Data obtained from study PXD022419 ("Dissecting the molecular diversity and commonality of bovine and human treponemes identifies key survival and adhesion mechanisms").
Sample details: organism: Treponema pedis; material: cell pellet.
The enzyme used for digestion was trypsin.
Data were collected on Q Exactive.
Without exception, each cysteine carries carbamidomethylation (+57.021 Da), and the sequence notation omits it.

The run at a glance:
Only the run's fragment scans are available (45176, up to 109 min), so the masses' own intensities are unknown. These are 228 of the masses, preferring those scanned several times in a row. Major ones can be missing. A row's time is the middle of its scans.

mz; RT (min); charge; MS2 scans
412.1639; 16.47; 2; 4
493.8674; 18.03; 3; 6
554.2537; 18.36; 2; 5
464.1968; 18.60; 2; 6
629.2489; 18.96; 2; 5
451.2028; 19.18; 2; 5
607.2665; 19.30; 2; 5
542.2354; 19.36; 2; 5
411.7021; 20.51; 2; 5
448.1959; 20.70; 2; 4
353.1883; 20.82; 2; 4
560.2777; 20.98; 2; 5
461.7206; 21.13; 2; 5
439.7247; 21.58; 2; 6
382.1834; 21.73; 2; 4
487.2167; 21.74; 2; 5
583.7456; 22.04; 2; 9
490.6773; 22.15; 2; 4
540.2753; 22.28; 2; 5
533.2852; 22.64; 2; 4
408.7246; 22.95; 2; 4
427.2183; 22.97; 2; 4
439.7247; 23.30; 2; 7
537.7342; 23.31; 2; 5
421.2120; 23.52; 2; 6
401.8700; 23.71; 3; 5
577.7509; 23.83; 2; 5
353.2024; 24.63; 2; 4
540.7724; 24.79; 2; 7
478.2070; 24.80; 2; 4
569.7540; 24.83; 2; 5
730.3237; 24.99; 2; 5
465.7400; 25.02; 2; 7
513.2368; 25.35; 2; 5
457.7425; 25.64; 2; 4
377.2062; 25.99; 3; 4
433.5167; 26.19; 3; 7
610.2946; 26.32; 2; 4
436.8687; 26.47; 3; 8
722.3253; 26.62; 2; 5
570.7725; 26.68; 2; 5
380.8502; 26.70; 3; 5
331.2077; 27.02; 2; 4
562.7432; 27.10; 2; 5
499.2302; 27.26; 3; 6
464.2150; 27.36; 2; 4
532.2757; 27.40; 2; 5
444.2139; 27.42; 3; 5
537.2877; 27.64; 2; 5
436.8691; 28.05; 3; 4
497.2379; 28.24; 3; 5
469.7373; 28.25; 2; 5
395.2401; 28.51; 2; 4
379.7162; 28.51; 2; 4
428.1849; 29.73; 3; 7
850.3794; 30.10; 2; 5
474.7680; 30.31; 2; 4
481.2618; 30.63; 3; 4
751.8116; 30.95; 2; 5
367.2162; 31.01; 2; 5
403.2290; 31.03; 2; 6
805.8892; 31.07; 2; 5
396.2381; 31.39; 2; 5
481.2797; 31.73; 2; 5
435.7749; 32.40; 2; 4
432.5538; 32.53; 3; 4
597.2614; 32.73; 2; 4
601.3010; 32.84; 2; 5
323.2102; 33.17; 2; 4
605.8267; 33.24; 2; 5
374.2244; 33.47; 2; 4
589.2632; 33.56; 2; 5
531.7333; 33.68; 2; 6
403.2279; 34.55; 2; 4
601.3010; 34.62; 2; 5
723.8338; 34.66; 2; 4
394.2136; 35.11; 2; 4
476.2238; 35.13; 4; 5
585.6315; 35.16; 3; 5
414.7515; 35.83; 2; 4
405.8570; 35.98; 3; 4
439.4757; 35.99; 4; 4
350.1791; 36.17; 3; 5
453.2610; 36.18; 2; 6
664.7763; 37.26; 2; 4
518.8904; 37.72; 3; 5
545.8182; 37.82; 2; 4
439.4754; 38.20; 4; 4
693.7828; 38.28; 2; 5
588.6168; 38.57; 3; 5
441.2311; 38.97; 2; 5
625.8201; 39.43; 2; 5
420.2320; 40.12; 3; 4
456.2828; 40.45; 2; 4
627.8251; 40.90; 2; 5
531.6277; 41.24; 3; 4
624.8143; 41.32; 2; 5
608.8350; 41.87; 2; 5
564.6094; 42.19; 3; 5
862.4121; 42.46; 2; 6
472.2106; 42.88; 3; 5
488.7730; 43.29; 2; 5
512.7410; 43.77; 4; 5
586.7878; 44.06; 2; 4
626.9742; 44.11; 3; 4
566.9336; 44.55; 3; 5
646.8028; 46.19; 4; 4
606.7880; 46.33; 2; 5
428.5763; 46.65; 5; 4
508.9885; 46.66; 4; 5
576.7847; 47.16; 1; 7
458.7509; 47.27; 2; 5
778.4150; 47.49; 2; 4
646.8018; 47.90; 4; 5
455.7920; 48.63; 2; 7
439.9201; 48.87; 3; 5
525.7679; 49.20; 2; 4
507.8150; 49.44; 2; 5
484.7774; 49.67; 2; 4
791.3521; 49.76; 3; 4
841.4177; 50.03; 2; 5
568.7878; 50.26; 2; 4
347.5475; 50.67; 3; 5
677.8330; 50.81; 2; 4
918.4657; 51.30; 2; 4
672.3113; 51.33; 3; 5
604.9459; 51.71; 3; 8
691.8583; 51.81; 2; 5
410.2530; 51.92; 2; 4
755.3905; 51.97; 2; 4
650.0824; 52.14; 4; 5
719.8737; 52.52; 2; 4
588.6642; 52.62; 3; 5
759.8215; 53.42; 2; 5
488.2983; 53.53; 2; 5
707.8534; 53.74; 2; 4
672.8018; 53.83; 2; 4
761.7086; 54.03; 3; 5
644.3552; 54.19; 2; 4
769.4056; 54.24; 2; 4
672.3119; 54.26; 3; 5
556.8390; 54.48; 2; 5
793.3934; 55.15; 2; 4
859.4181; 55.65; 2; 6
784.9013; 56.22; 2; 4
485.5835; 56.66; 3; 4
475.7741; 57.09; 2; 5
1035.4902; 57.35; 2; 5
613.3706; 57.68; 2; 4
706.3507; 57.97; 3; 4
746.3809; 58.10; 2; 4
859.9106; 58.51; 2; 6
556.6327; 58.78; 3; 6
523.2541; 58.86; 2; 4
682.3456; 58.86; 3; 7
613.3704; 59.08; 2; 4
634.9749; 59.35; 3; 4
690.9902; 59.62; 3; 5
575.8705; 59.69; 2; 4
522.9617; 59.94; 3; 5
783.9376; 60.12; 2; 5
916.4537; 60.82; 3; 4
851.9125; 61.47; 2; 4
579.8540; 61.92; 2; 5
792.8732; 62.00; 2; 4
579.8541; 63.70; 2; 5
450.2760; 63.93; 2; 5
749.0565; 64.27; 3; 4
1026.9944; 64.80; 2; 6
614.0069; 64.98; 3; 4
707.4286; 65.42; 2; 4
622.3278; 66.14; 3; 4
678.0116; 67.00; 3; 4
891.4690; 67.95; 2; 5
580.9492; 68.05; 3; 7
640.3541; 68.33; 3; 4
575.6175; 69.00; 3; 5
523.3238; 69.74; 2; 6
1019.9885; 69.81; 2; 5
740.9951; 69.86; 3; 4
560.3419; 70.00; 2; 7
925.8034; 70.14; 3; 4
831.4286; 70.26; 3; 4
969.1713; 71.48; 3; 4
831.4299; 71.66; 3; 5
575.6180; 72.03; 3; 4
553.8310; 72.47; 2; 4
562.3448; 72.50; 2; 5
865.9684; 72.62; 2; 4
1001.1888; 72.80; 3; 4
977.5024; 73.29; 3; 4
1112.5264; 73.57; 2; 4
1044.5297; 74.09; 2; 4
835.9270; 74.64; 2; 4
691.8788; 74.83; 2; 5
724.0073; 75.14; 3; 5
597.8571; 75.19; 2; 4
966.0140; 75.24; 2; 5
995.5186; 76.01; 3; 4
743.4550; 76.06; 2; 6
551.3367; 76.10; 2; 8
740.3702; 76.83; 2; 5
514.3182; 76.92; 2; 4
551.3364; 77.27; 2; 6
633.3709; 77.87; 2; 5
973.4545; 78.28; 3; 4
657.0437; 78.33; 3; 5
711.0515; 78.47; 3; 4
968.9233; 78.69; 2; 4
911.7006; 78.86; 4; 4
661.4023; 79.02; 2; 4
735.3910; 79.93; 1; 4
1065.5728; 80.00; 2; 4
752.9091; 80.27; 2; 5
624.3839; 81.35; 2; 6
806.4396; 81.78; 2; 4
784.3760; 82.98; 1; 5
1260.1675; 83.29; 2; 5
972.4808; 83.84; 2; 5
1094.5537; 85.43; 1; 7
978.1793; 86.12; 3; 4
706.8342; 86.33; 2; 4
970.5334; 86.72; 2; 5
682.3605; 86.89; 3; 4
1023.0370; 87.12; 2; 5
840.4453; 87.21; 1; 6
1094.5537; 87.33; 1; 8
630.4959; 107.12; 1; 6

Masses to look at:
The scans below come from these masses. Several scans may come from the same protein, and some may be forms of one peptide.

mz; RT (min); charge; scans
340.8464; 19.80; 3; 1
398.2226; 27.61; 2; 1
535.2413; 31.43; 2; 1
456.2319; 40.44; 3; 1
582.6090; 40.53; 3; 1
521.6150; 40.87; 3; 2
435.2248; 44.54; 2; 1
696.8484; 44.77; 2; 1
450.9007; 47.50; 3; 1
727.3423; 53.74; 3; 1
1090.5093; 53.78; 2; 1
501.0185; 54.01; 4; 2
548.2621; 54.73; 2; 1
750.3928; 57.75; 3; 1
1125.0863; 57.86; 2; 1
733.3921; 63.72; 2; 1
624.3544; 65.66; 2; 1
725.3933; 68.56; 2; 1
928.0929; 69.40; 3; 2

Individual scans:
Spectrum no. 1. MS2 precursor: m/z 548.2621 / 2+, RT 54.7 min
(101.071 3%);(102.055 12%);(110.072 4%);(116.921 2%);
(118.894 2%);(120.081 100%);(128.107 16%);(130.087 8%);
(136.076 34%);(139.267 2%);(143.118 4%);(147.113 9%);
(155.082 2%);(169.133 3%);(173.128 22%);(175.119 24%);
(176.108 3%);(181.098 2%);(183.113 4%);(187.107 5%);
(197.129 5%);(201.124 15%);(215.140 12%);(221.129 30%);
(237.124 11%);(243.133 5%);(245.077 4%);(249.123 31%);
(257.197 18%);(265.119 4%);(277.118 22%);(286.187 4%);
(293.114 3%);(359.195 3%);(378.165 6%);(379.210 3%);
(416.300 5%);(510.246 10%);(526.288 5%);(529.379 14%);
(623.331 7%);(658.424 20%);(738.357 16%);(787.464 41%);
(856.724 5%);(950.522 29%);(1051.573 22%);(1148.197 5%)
Matches:
  EDLDLMGFR, probability 0.90
Source protein: Threonine--tRNA ligase (thrS, S5ZK57, Treponema pedis)
Fragment matches: 175.119 (y1) | 379.210 (y3) | 510.246 (y4) | 623.331 (y5) | 738.357 (y6) | 245.077 (b2) | 102.055 (a1) | 120.081 (Imm-F)

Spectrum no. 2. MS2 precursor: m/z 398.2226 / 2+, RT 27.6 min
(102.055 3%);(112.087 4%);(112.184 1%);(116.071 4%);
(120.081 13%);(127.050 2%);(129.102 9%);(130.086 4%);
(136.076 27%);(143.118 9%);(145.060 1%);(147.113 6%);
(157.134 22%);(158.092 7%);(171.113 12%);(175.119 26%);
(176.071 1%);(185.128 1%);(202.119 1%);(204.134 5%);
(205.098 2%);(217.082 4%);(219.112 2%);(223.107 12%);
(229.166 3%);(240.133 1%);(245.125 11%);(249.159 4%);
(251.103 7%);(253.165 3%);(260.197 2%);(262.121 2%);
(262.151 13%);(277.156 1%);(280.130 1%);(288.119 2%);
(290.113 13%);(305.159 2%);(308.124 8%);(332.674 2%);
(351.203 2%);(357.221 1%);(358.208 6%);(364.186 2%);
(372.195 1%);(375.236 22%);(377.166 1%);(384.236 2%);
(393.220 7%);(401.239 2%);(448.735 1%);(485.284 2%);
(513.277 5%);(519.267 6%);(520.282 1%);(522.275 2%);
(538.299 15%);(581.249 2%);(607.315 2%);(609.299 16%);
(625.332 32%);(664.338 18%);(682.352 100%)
Matches:
  LGSYLSR, probability 0.99
Source protein: ABC transporter permease (TPE_0535, S6A2W8, Treponema pedis)
Fragment matches: 175.119 (y1) | 262.151 (y2) | 375.236 (y3) | 538.299 (y4) | 625.332 (y5) | 682.352 (y6) | 171.113 (b2) | 158.092 (y1-NH3) | 245.125 (y2-NH3) | 357.221 (y3-H2O) | 358.208 (y3-NH3) | 607.315 (y5-H2O) | 664.338 (y6-H2O) | 332.674 (y6-H2O^2) | 240.133 (b3-H2O) | 143.118 (a2) | 127.050 (internal GS-H2O) | 145.060 (internal GS) | 223.107 (internal SY-CO) | 249.159 (internal YL-CO) | 251.103 (internal SY) | 277.156 (internal YL) | 290.113 (internal GSY-H2O) | 308.124 (internal GSY) | 364.186 (internal SYL) | 112.087 (Imm-R-NH3) | 136.076 (Imm-Y)

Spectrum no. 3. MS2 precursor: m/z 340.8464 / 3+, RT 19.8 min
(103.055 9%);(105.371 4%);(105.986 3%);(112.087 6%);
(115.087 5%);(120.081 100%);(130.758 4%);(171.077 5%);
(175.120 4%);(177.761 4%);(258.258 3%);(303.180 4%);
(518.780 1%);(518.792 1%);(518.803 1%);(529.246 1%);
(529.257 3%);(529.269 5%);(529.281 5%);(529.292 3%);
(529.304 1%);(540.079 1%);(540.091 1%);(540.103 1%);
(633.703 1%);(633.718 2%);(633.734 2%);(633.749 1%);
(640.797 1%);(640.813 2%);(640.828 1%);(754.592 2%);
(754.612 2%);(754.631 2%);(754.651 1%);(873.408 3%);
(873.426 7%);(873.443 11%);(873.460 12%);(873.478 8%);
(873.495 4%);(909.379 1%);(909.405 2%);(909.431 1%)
Matches:
  FSTRPEQR, probability 0.90
Source protein: Threonine--tRNA ligase (thrS, S5ZK57, Treponema pedis)
Fragment matches: 175.120 (y1) | 303.180 (y2) | 529.269 (y4) | 873.460 (y7) | 112.087 (Imm-R-NH3) | 120.081 (Imm-F)

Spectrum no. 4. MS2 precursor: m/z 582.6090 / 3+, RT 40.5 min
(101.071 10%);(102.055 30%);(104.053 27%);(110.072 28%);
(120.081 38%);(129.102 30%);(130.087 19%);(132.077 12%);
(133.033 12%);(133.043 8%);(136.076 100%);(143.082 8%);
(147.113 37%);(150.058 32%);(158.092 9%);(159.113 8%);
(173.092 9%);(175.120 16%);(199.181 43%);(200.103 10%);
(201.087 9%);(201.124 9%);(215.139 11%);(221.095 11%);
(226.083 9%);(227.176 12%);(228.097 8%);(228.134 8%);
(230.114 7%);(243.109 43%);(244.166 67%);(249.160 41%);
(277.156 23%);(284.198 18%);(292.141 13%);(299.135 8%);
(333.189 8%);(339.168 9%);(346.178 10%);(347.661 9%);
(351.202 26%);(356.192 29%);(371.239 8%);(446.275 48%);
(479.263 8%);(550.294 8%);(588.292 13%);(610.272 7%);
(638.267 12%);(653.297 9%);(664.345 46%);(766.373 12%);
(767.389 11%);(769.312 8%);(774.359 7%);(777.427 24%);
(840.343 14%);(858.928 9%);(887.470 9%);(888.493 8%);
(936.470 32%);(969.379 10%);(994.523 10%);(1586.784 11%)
Matches:
  GPHVCSMAEINAQGFK, probability 0.99
Source protein: Threonine--tRNA ligase (thrS, S5ZK57, Treponema pedis)
Fragment matches: 147.113 (y1) | 351.202 (y3) | 479.263 (y4) | 550.294 (y5) | 664.345 (y6) | 777.427 (y7) | 292.141 (b3) | 638.267 (b6) | 769.312 (b7) | 840.343 (b8) | 969.379 (b9) | 129.102 (y1-H2O) | 130.087 (y1-NH3) | 277.156 (y2-NH3) | 101.071 (Imm-Q) | 102.055 (Imm-E) | 104.053 (Imm-M) | 110.072 (Imm-H) | 120.081 (Imm-F) | 133.043 (Imm-C(cam))

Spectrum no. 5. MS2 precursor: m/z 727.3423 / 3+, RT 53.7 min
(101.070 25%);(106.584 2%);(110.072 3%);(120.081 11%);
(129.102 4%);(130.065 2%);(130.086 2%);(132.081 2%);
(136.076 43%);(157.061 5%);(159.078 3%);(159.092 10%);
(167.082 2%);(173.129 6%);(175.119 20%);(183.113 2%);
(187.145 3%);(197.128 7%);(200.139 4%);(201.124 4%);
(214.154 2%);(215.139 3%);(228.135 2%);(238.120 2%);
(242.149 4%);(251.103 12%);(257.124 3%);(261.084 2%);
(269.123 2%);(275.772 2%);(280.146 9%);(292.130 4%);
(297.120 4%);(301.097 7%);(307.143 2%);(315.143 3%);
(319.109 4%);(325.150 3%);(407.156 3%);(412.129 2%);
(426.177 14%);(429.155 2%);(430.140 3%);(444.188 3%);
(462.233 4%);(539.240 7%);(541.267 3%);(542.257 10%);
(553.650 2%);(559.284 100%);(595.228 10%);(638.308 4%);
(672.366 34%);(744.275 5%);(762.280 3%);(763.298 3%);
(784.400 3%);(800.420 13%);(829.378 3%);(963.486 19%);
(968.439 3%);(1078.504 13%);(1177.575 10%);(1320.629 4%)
Matches:
  EWQCGTIQVDYQLPSAER, probability 0.99
Source protein: Threonine--tRNA ligase (thrS, S5ZK57, Treponema pedis)
Fragment matches: 175.119 (y1) | 462.233 (y4) | 559.284 (y5) | 280.146 (y5^2) | 672.366 (y6) | 800.420 (y7) | 963.486 (y8) | 1078.504 (y9) | 1177.575 (y10) | 444.188 (b3) | 762.280 (b6) | 541.267 (y5-H2O) | 542.257 (y5-NH3) | 426.177 (b3-H2O) | 744.275 (b6-H2O) | 187.145 (internal TI-CO) | 197.128 (internal TI-H2O) | 200.139 (internal QV-CO) | 214.154 (internal IQ-CO) | 215.139 (internal TI) | 228.135 (internal QV) | 242.149 (internal IQ) | 292.130 (internal YQ) | 301.097 (internal CGT-H2O) | 315.143 (internal WQ) | 319.109 (internal CGT) | 407.156 (internal DYQ) | 101.070 (Imm-Q) | 136.076 (Imm-Y) | 159.092 (Imm-W)

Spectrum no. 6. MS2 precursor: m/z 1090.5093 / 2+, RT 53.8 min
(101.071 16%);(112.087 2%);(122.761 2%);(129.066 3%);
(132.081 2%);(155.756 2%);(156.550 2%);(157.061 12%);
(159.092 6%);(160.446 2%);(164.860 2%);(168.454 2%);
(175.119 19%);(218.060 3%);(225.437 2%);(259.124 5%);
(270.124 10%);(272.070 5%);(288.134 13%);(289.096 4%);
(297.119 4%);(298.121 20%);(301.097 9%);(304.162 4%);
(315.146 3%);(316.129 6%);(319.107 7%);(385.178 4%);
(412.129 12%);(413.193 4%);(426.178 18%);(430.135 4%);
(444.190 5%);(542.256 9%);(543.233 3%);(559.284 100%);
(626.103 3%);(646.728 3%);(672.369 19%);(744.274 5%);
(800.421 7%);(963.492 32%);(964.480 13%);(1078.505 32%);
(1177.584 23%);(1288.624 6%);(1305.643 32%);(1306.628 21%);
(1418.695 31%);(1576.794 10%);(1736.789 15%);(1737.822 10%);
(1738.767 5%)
The same neutral mass as scan 5, at another charge and at about the same time. Shared peaks include scan 5's b3, y1, y5, y6, y7, y8, y9 and y10.
Matches:
  EWQCGTIQVDYQLPSAER, probability 0.99
Source protein: Threonine--tRNA ligase (thrS, S5ZK57, Treponema pedis)
Fragment matches: 175.119 (y1) | 304.162 (y2) | 559.284 (y5) | 672.369 (y6) | 800.421 (y7) | 963.492 (y8) | 1078.505 (y9) | 1177.584 (y10) | 1305.643 (y11) | 1576.794 (y14) | 316.129 (b2) | 444.190 (b3) | 542.256 (y5-NH3) | 1288.624 (y11-NH3) | 298.121 (b2-H2O) | 426.178 (b3-H2O) | 744.274 (b6-H2O) | 288.134 (a2) | 218.060 (internal CG) | 289.096 (internal QC) | 301.097 (internal CGT-H2O) | 315.146 (internal WQ) | 319.107 (internal CGT) | 101.071 (Imm-Q) | 112.087 (Imm-R-NH3) | 159.092 (Imm-W)

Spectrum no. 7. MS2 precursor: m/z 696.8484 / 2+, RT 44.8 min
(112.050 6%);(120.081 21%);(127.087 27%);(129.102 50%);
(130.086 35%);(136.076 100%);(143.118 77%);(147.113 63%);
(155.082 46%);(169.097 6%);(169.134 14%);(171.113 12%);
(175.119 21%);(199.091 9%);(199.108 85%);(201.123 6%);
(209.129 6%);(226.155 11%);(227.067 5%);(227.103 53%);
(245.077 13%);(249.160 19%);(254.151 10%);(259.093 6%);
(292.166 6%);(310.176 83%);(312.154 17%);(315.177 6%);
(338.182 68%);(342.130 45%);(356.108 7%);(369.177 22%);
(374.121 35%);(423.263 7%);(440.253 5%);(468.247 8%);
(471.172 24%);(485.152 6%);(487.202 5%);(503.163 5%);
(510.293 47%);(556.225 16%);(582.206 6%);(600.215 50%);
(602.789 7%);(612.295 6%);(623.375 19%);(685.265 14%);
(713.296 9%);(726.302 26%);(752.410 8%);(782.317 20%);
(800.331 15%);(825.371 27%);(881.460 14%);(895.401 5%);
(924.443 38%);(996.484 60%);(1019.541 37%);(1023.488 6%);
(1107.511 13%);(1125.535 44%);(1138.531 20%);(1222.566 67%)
Matches:
  GLPEDEEISIYK, probability 0.99
Source protein: Threonine--tRNA ligase (thrS, S5ZK57, Treponema pedis)
Fragment matches: 147.113 (y1) | 310.176 (y2) | 423.263 (y3) | 510.293 (y4) | 623.375 (y5) | 752.410 (y6) | 881.460 (y7) | 996.484 (y8) | 1125.535 (y9) | 1222.566 (y10) | 171.113 (b2) | 129.102 (y1-H2O) | 130.086 (y1-NH3) | 292.166 (y2-H2O) | 1107.511 (y9-H2O) | 602.789 (y10-H2O^2) | 143.118 (a2) | 199.108 (internal PE-CO) | 201.123 (internal IS) | 227.067 (internal ED-H2O) | 227.103 (internal PE) | 245.077 (internal ED) | 259.093 (internal EE) | 342.130 (internal PED) | 356.108 (internal EDE-H2O) | 374.121 (internal EDE) | 471.172 (internal PEDE) | 487.202 (internal DEEI) | 503.163 (internal EDEE) | 600.215 (internal PEDEE) | 713.296 (internal PEDEEI) | 136.076 (Imm-Y)

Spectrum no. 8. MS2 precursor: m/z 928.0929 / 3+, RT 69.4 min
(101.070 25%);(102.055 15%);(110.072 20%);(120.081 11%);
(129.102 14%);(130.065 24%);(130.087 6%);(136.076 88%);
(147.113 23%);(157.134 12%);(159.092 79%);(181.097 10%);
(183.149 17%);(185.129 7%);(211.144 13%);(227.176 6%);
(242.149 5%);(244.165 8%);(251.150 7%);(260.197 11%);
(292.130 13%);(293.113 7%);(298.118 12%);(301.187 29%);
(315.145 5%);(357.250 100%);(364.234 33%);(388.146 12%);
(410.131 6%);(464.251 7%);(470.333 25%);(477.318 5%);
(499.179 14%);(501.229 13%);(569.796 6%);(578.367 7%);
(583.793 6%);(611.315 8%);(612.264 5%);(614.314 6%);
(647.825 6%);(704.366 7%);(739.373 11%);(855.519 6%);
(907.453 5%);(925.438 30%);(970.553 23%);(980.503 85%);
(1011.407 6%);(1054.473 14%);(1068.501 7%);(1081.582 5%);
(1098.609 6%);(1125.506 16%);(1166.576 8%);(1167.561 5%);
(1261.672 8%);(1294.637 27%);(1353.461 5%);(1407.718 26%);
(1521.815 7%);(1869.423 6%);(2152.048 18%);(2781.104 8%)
Matches:
  ALSDACTYAGLEYEIAEGEGAFYGPK, probability 0.90
Source protein: Threonine--tRNA ligase (thrS, S5ZK57, Treponema pedis)
Fragment matches: 147.113 (y1) | 244.165 (y2) | 301.187 (y3) | 464.251 (y4) | 611.315 (y5) | 739.373 (y7) | 925.438 (y9) | 1054.473 (y10) | 1125.506 (y11) | 185.129 (b2) | 129.102 (y1-H2O) | 130.087 (y1-NH3) | 157.134 (a2) | 242.149 (internal AGL) | 292.130 (internal YAG) | 102.055 (Imm-E) | 120.081 (Imm-F) | 136.076 (Imm-Y)

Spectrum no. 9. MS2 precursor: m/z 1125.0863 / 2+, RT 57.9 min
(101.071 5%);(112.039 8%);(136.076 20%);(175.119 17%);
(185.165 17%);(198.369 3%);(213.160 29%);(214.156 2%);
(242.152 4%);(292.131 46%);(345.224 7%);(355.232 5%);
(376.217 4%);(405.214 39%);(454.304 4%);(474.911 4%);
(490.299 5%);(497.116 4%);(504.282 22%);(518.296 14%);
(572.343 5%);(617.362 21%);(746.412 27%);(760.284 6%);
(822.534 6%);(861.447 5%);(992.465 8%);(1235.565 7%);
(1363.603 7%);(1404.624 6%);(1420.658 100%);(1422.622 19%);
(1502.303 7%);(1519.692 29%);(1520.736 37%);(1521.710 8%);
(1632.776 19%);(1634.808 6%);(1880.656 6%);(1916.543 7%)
Matches:
  VIYQLIVGQNEMDTNSVAVR, probability 0.99
Source protein: Threonine--tRNA ligase (thrS, S5ZK57, Treponema pedis)
Fragment matches: 175.119 (y1) | 345.224 (y3) | 746.412 (y7) | 861.447 (y8) | 992.465 (y9) | 1235.565 (y11) | 1363.603 (y12) | 1420.658 (y13) | 1519.692 (y14) | 1632.776 (y15) | 213.160 (b2) | 376.217 (b3) | 504.282 (b4) | 617.362 (b5) | 185.165 (a2) | 292.131 (internal YQ) | 355.232 (internal QLI) | 405.214 (internal IYQ) | 454.304 (internal QLIV) | 518.296 (internal IYQL) | 101.071 (Imm-Q) | 136.076 (Imm-Y)

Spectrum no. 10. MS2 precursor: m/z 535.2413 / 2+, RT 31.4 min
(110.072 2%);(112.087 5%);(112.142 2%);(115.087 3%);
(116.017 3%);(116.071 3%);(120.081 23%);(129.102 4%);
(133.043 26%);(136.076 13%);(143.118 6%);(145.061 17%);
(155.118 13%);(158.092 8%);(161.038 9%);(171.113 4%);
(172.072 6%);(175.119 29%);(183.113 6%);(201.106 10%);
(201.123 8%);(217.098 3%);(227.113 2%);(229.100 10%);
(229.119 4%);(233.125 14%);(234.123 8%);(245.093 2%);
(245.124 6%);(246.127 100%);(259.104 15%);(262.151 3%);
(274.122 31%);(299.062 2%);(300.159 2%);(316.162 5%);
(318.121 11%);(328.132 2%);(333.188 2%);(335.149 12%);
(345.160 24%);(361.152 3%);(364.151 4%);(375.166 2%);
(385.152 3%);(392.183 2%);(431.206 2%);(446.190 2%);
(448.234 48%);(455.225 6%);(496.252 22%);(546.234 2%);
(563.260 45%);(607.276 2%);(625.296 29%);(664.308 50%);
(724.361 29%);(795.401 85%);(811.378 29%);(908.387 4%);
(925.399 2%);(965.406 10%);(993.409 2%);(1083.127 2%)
Matches:
  SGNFTDLCR, probability 0.99
Source protein: Threonine--tRNA ligase (thrS, S5ZK57, Treponema pedis)
Fragment matches: 175.119 (y1) | 335.149 (y2) | 448.234 (y3) | 563.260 (y4) | 664.308 (y5) | 811.378 (y6) | 145.061 (b2) | 259.104 (b3) | 158.092 (y1-NH3) | 318.121 (y2-NH3) | 431.206 (y3-NH3) | 546.234 (y4-NH3) | 908.387 (y7-NH3) | 364.151 (internal FTD) | 112.087 (Imm-R-NH3) | 120.081 (Imm-F) | 133.043 (Imm-C(cam))
Probably co-isolated: CLAVEYASR (2+, m/z 534.76): 262.151 (y2) | 274.122 (b2) | 333.188 (y3) | 345.160 (b3) | 496.252 (y4) | 625.296 (y5) | 724.361 (y6) | 795.401 (y7)

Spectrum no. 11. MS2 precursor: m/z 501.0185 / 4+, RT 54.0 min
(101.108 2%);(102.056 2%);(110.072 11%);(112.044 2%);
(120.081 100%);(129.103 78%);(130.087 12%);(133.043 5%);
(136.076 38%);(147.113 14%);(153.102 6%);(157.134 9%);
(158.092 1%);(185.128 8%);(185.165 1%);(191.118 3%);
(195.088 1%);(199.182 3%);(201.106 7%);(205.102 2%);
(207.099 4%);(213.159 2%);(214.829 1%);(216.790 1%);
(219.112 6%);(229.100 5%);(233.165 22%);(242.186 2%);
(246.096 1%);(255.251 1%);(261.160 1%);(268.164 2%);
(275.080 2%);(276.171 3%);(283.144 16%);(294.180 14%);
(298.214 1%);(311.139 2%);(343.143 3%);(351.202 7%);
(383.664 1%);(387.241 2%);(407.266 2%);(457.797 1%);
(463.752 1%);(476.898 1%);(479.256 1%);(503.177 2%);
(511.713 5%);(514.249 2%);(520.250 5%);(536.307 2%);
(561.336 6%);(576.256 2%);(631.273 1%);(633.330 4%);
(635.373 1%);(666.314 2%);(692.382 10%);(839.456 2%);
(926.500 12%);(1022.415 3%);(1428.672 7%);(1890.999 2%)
Matches:
  LFALKPMNCPGHVEIFK, probability 0.99
Source protein: Threonine--tRNA ligase (thrS, S5ZK57, Treponema pedis)
Fragment matches: 147.113 (y1) | 294.180 (y2) | 407.266 (y3) | 536.307 (y4) | 635.373 (y5) | 926.500 (y8) | 463.752 (y8^2) | 666.314 (y11^2) | 1428.672 (y12) | 476.898 (y12^3) | 261.160 (b2) | 129.103 (y1-H2O) | 130.087 (y1-NH3) | 276.171 (y2-H2O) | 233.165 (a2) | 157.134 (internal AL-CO) | 185.128 (internal AL) | 191.118 (internal FA-CO) | 195.088 (internal GH) | 201.106 (internal PM-CO) | 219.112 (internal FA) | 229.100 (internal PM) | 242.186 (internal LK) | 275.080 (internal NC) | 343.143 (internal PMN) | 520.250 (internal PGHVE) | 633.330 (internal PGHVEI) | 101.108 (Imm-K) | 102.056 (Imm-E) | 110.072 (Imm-H) | 120.081 (Imm-F) | 133.043 (Imm-C(cam))

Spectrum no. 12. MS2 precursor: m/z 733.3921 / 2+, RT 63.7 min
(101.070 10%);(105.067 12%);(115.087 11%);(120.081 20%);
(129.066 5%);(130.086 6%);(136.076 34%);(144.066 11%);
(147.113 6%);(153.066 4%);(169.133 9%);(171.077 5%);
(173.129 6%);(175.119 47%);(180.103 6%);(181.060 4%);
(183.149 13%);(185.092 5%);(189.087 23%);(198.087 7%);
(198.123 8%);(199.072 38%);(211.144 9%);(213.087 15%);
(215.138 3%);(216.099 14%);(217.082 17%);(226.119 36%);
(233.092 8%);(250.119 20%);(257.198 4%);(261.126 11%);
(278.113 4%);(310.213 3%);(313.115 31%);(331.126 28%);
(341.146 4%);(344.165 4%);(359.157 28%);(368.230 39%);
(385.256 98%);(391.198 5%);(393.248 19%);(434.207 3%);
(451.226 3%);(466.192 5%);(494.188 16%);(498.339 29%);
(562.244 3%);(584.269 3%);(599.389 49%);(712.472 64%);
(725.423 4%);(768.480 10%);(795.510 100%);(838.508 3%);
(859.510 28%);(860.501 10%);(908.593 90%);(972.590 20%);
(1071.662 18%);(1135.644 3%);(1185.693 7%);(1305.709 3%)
Matches:
  DTNYLM(ox)LTIPIR, probability 0.99
Source protein: ABC transporter permease (TPE_0535, S6A2W8, Treponema pedis)
Fragment matches: 175.119 (y1) | 385.256 (y3) | 498.339 (y4) | 599.389 (y5) | 712.472 (y6) | 859.510 (y7) | 972.590 (y8) | 1135.644 (y9) | 217.082 (b2) | 331.126 (b3) | 494.188 (b4) | 368.230 (y3-NH3) | 795.510 (y7-CH4SO) | 908.593 (y8-CH4SO) | 1071.662 (y9-CH4SO) | 1185.693 (y10-CH4SO) | 199.072 (b2-H2O) | 313.115 (b3-H2O) | 189.087 (a2) | 466.192 (a4) | 183.149 (internal IP-CO) | 198.087 (internal TN-H2O) | 211.144 (internal IP) | 215.138 (internal LT) | 216.099 (internal TN) | 250.119 (internal NY-CO) | 261.126 (internal LM(ox)) | 278.113 (internal NY) | 391.198 (internal NYL) | 136.076 (Imm-Y)

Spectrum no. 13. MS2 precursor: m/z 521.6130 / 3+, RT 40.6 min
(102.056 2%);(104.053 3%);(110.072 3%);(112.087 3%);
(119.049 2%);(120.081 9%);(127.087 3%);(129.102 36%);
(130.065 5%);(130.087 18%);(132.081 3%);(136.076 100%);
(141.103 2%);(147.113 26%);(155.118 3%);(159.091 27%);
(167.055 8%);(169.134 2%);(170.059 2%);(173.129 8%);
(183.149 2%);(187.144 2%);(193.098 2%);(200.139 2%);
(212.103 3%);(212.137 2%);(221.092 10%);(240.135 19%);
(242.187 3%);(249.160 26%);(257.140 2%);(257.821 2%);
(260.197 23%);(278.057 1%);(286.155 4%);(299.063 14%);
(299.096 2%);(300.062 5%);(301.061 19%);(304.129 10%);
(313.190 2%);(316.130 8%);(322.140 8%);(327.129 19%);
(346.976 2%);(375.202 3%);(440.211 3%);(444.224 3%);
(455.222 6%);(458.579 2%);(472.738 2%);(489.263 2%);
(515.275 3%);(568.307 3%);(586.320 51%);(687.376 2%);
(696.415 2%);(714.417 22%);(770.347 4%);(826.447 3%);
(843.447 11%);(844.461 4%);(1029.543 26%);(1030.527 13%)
Matches:
  IYGTVWEKPNDLK, probability 0.99
Source protein: Threonine--tRNA ligase (thrS, S5ZK57, Treponema pedis)
Fragment matches: 147.113 (y1) | 260.197 (y2) | 489.263 (y4) | 586.320 (y5) | 714.417 (y6) | 843.447 (y7) | 1029.543 (y8) | 515.275 (y8^2) | 129.102 (y1-H2O) | 130.087 (y1-NH3) | 242.187 (y2-H2O) | 568.307 (y5-H2O) | 696.415 (y6-H2O) | 826.447 (y7-NH3) | 249.160 (a2) | 193.098 (internal YG-CO) | 212.103 (internal PN) | 221.092 (internal YG) | 286.155 (internal VW) | 304.129 (internal YGT-H2O) | 316.130 (internal WE) | 322.140 (internal YGT) | 327.129 (internal PND) | 440.211 (internal PNDL) | 444.224 (internal WEK) | 455.222 (internal KPND) | 102.056 (Imm-E) | 136.076 (Imm-Y) | 159.091 (Imm-W)

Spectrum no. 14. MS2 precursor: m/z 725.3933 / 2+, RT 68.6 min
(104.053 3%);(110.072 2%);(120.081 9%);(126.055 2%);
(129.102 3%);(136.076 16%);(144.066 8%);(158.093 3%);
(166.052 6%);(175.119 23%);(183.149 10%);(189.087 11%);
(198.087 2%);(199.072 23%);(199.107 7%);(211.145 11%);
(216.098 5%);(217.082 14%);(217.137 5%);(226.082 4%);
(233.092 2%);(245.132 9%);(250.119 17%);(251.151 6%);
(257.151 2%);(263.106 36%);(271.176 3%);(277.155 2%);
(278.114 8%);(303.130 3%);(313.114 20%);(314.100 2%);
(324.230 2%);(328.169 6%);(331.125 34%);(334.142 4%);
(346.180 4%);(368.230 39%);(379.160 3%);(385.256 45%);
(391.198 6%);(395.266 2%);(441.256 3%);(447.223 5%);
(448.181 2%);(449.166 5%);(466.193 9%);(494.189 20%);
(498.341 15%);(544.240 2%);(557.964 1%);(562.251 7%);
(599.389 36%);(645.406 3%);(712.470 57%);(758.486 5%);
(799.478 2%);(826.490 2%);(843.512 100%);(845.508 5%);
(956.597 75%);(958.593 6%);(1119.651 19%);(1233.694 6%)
Relative to scan 12, this peptide measures about 16.00 Da lighter. Shared peaks include that scan's b2, b3, b4, y1, y3, y4, y5 and y6. Shifted by that mass: that scan's y7 to 843.512, y8 to 956.597, y9 to 1119.651.
Matches:
  DTNYLMLTIPIR, probability 0.99
Source protein: ABC transporter permease (TPE_0535, S6A2W8, Treponema pedis)
Fragment matches: 175.119 (y1) | 385.256 (y3) | 498.341 (y4) | 599.389 (y5) | 712.470 (y6) | 843.512 (y7) | 956.597 (y8) | 1119.651 (y9) | 1233.694 (y10) | 217.082 (b2) | 331.125 (b3) | 494.189 (b4) | 158.093 (y1-NH3) | 271.176 (y2-NH3) | 368.230 (y3-NH3) | 826.490 (y7-NH3) | 199.072 (b2-H2O) | 313.114 (b3-H2O) | 314.100 (b3-NH3) | 189.087 (a2) | 303.130 (a3) | 466.193 (a4) | 183.149 (internal IP-CO) | 198.087 (internal TN-H2O) | 211.145 (internal IP) | 216.098 (internal TN) | 217.137 (internal LM-CO) | 245.132 (internal LM) | 250.119 (internal NY-CO) | 277.155 (internal YL) | 278.114 (internal NY) | 324.230 (internal IPI) | 328.169 (internal MLT-H2O) | 346.180 (internal MLT) | 379.160 (internal TNY) | 391.198 (internal NYL) | 104.053 (Imm-M) | 136.076 (Imm-Y)

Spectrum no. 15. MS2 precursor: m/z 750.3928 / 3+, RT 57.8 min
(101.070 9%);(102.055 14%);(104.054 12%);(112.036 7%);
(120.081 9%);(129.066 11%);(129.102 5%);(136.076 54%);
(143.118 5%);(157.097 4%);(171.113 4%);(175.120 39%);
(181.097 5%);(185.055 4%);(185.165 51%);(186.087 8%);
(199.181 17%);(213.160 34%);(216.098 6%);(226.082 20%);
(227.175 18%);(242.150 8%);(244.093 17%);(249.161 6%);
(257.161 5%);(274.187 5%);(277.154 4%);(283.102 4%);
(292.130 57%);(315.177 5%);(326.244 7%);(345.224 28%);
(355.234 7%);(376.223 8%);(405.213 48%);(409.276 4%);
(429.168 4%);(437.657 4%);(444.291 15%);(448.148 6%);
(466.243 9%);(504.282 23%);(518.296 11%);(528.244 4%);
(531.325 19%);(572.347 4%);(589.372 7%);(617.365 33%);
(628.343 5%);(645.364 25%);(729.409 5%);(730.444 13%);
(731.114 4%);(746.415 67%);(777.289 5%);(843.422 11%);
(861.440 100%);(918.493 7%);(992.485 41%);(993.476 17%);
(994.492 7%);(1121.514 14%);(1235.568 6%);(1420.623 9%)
Same neutral mass as scan 9, in a different charge state and at about the same time. Recurring here: that scan's b4, b5, y1, y3, y7, y8, y9 and y11.
Matches:
  VIYQLIVGQNEMDTNSVAVR, probability 0.99
Source protein: Threonine--tRNA ligase (thrS, S5ZK57, Treponema pedis)
Fragment matches: 175.120 (y1) | 274.187 (y2) | 345.224 (y3) | 444.291 (y4) | 531.325 (y5) | 645.364 (y6) | 746.415 (y7) | 861.440 (y8) | 992.485 (y9) | 1121.514 (y10) | 1235.568 (y11) | 213.160 (b2) | 376.223 (b3) | 504.282 (b4) | 617.365 (b5) | 730.444 (b6) | 257.161 (y2-NH3) | 628.343 (y6-NH3) | 843.422 (y8-H2O) | 185.165 (a2) | 589.372 (a5) | 129.102 (internal VG-CO) | 143.118 (internal VA-CO) | 157.097 (internal VG) | 171.113 (internal VA) | 186.087 (internal GQ) | 199.181 (internal LI-CO) | 216.098 (internal TN) | 226.082 (internal NE-H2O) | 227.175 (internal LI) | 242.150 (internal QL) | 244.093 (internal NE) | 249.161 (internal IY-CO) | 277.154 (internal IY) | 292.130 (internal YQ) | 326.244 (internal LIV) | 355.234 (internal QLI) | 405.213 (internal IYQ) | 518.296 (internal IYQL) | 101.070 (Imm-Q) | 102.055 (Imm-E) | 104.054 (Imm-M) | 136.076 (Imm-Y)

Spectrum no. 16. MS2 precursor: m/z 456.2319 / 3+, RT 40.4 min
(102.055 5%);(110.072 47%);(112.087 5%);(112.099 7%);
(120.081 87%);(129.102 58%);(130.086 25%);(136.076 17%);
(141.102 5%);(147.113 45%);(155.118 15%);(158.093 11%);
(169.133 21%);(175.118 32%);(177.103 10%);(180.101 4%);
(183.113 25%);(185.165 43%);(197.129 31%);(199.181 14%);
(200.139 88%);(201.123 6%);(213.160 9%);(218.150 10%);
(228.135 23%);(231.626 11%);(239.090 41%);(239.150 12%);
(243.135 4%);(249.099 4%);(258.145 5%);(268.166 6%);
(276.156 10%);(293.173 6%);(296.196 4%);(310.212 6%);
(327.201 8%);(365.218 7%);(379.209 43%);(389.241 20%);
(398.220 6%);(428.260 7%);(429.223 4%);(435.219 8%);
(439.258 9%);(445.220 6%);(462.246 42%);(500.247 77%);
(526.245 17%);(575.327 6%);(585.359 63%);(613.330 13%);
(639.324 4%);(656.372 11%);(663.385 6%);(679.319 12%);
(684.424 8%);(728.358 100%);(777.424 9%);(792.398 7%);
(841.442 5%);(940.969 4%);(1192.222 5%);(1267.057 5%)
Matches:
  VREDLDLM(ox)GFR, probability 0.99
Source protein: Threonine--tRNA ligase (thrS, S5ZK57, Treponema pedis)
Fragment matches: 175.118 (y1) | 379.209 (y3) | 526.245 (y4) | 639.324 (y5) | 500.247 (b4) | 613.330 (b5) | 728.358 (b6) | 841.442 (b7) | 158.093 (y1-NH3) | 462.246 (y4-CH4SO) | 575.327 (y5-CH4SO) | 239.150 (b2-NH3) | 102.055 (Imm-E) | 112.087 (Imm-R-NH3) | 120.081 (Imm-F)
Probably co-isolated: NLVPVLEK (2+, m/z 456.28): 147.113 (y1) | 228.135 (b2) | 276.156 (y2) | 327.201 (b3) | 389.241 (y3) | 585.359 (y5) | 684.424 (y6)

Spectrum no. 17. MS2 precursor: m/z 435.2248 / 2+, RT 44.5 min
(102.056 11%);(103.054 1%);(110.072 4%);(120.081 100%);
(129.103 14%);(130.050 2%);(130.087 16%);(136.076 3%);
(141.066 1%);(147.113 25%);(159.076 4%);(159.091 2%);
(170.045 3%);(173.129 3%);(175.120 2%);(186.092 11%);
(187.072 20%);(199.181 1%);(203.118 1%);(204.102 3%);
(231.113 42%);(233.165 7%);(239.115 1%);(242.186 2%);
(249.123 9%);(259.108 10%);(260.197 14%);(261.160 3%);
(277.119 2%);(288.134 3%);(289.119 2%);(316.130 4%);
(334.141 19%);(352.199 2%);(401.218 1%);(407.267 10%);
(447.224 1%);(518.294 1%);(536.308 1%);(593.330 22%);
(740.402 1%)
Matches:
  EFGEFLK, probability 0.99
Source protein: Threonine--tRNA ligase (thrS, S5ZK57, Treponema pedis)
Fragment matches: 147.113 (y1) | 260.197 (y2) | 407.267 (y3) | 536.308 (y4) | 593.330 (y5) | 740.402 (y6) | 277.119 (b2) | 334.141 (b3) | 129.103 (y1-H2O) | 130.087 (y1-NH3) | 242.186 (y2-H2O) | 518.294 (y4-H2O) | 259.108 (b2-H2O) | 316.130 (b3-H2O) | 102.056 (a1) | 249.123 (a2) | 159.076 (internal GE-CO) | 187.072 (internal GE) | 233.165 (internal FL-CO) | 261.160 (internal FL) | 447.224 (internal GEFL) | 120.081 (Imm-F)

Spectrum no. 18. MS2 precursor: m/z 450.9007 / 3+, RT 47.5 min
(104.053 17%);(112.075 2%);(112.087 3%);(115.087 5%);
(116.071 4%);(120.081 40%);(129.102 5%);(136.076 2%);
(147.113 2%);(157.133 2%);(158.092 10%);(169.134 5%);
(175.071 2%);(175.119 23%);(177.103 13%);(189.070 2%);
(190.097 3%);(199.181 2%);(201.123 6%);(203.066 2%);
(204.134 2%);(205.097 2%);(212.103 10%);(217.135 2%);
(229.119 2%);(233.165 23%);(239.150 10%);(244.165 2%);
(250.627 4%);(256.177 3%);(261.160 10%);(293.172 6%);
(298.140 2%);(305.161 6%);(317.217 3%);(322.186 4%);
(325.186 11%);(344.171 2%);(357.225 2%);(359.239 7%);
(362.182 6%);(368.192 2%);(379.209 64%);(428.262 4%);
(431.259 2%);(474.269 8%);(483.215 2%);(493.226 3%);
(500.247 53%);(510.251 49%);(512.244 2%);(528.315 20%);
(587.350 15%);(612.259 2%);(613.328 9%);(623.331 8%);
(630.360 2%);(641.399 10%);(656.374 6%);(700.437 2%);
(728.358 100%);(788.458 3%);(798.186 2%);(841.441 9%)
Relative to scan 16, the neutral mass is about 15.99 Da lighter. Shared peaks include scan 16's b4, b5, b6, b7, y1 and y3. Shifted by that mass: that scan's y4 to 510.251, y5 to 623.331.
Matches:
  VREDLDLMGFR, probability 0.99
Source protein: Threonine--tRNA ligase (thrS, S5ZK57, Treponema pedis)
Fragment matches: 175.119 (y1) | 322.186 (y2) | 379.209 (y3) | 510.251 (y4) | 623.331 (y5) | 256.177 (b2) | 500.247 (b4) | 250.627 (b4^2) | 613.328 (b5) | 728.358 (b6) | 841.441 (b7) | 158.092 (y1-NH3) | 305.161 (y2-NH3) | 362.182 (y3-NH3) | 493.226 (y4-NH3) | 239.150 (b2-NH3) | 368.192 (b3-NH3) | 483.215 (b4-NH3) | 357.225 (a3) | 177.103 (internal GF-CO) | 189.070 (internal MG) | 201.123 (internal DL-CO) | 205.097 (internal GF) | 229.119 (internal DL) | 104.053 (Imm-M) | 112.087 (Imm-R-NH3) | 120.081 (Imm-F)
Probably co-isolated: IFLPNLGK (2+, m/z 451.28): 147.113 (y1) | 204.134 (y2) | 261.160 (b2) | 317.217 (y3) | 431.259 (y4) | 528.315 (y5) | 641.399 (y6)

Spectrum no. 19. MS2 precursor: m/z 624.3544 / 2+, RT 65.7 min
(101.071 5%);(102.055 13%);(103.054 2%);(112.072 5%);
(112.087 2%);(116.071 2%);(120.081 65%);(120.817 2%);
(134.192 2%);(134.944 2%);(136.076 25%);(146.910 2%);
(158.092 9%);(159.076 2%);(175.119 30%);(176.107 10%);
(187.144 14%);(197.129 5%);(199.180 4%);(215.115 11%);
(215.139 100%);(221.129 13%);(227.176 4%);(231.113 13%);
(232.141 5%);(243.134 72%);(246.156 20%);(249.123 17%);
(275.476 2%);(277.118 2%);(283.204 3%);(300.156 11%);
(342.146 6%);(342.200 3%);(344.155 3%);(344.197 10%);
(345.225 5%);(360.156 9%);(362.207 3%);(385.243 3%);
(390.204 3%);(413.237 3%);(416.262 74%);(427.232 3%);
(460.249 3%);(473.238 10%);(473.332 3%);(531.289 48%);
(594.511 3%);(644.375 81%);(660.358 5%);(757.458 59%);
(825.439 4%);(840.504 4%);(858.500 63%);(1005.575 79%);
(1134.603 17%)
Matches:
  LEFTLIDALGR, probability 0.99
Source protein: Threonine--tRNA ligase (thrS, S5ZK57, Treponema pedis)
Fragment matches: 175.119 (y1) | 232.141 (y2) | 345.225 (y3) | 416.262 (y4) | 531.289 (y5) | 644.375 (y6) | 757.458 (y7) | 858.500 (y8) | 1005.575 (y9) | 243.134 (b2) | 390.204 (b3) | 158.092 (y1-NH3) | 215.115 (y2-NH3) | 473.238 (b4-H2O) | 215.139 (a2) | 362.207 (a3) | 199.180 (internal LI-CO) | 221.129 (internal FT-CO) | 227.176 (internal LI) | 231.113 (internal FT-H2O) | 249.123 (internal FT) | 277.118 (internal EF) | 300.156 (internal IDA) | 413.237 (internal LIDA) | 102.055 (Imm-E) | 112.087 (Imm-R-NH3) | 120.081 (Imm-F)

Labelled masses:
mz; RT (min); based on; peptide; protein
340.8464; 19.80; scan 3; FSTRPEQR; thrS
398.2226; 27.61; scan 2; LGSYLSR; ABC transporter permease (S6A2W8)
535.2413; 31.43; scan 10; SGNFTDLCR; thrS
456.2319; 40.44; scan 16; VREDLDLM(ox)GFR; thrS
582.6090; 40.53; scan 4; GPHVCSMAEINAQGFK; thrS
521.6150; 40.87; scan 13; IYGTVWEKPNDLK; thrS
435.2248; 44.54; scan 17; EFGEFLK; thrS
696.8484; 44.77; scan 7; GLPEDEEISIYK; thrS
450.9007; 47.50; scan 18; VREDLDLMGFR; thrS
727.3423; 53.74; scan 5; EWQCGTIQVDYQLPSAER; thrS
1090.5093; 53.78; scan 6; EWQCGTIQVDYQLPSAER; thrS
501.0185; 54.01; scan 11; LFALKPMNCPGHVEIFK; thrS
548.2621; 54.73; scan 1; EDLDLMGFR; thrS
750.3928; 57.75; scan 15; VIYQLIVGQNEMDTNSVAVR; thrS
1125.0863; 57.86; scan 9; VIYQLIVGQNEMDTNSVAVR; thrS
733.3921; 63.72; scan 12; DTNYLM(ox)LTIPIR; ABC transporter permease (S6A2W8)
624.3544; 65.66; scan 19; LEFTLIDALGR; thrS
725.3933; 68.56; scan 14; DTNYLMLTIPIR; ABC transporter permease (S6A2W8)
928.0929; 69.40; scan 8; ALSDACTYAGLEYEIAEGEGAFYGPK; thrS

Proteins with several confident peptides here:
- Scans 1, 3, 4, 5, 6, 7, 8, 9, 10, 11, 13, 15, 16, 17, 18 and 19: 13 peptides of Threonine--tRNA ligase (thrS, S5ZK57, Treponema pedis). These scans cover residues 82-118, 139-151, 247-263, 343-350, 363-417, 483-493, 515-534 and 547-553 of its 564 residues.
- Scans 2, 12 and 14: 2 peptides of ABC transporter permease (TPE_0535, S6A2W8, Treponema pedis). These scans cover residues 84-95 and 215-221 of its 280 residues.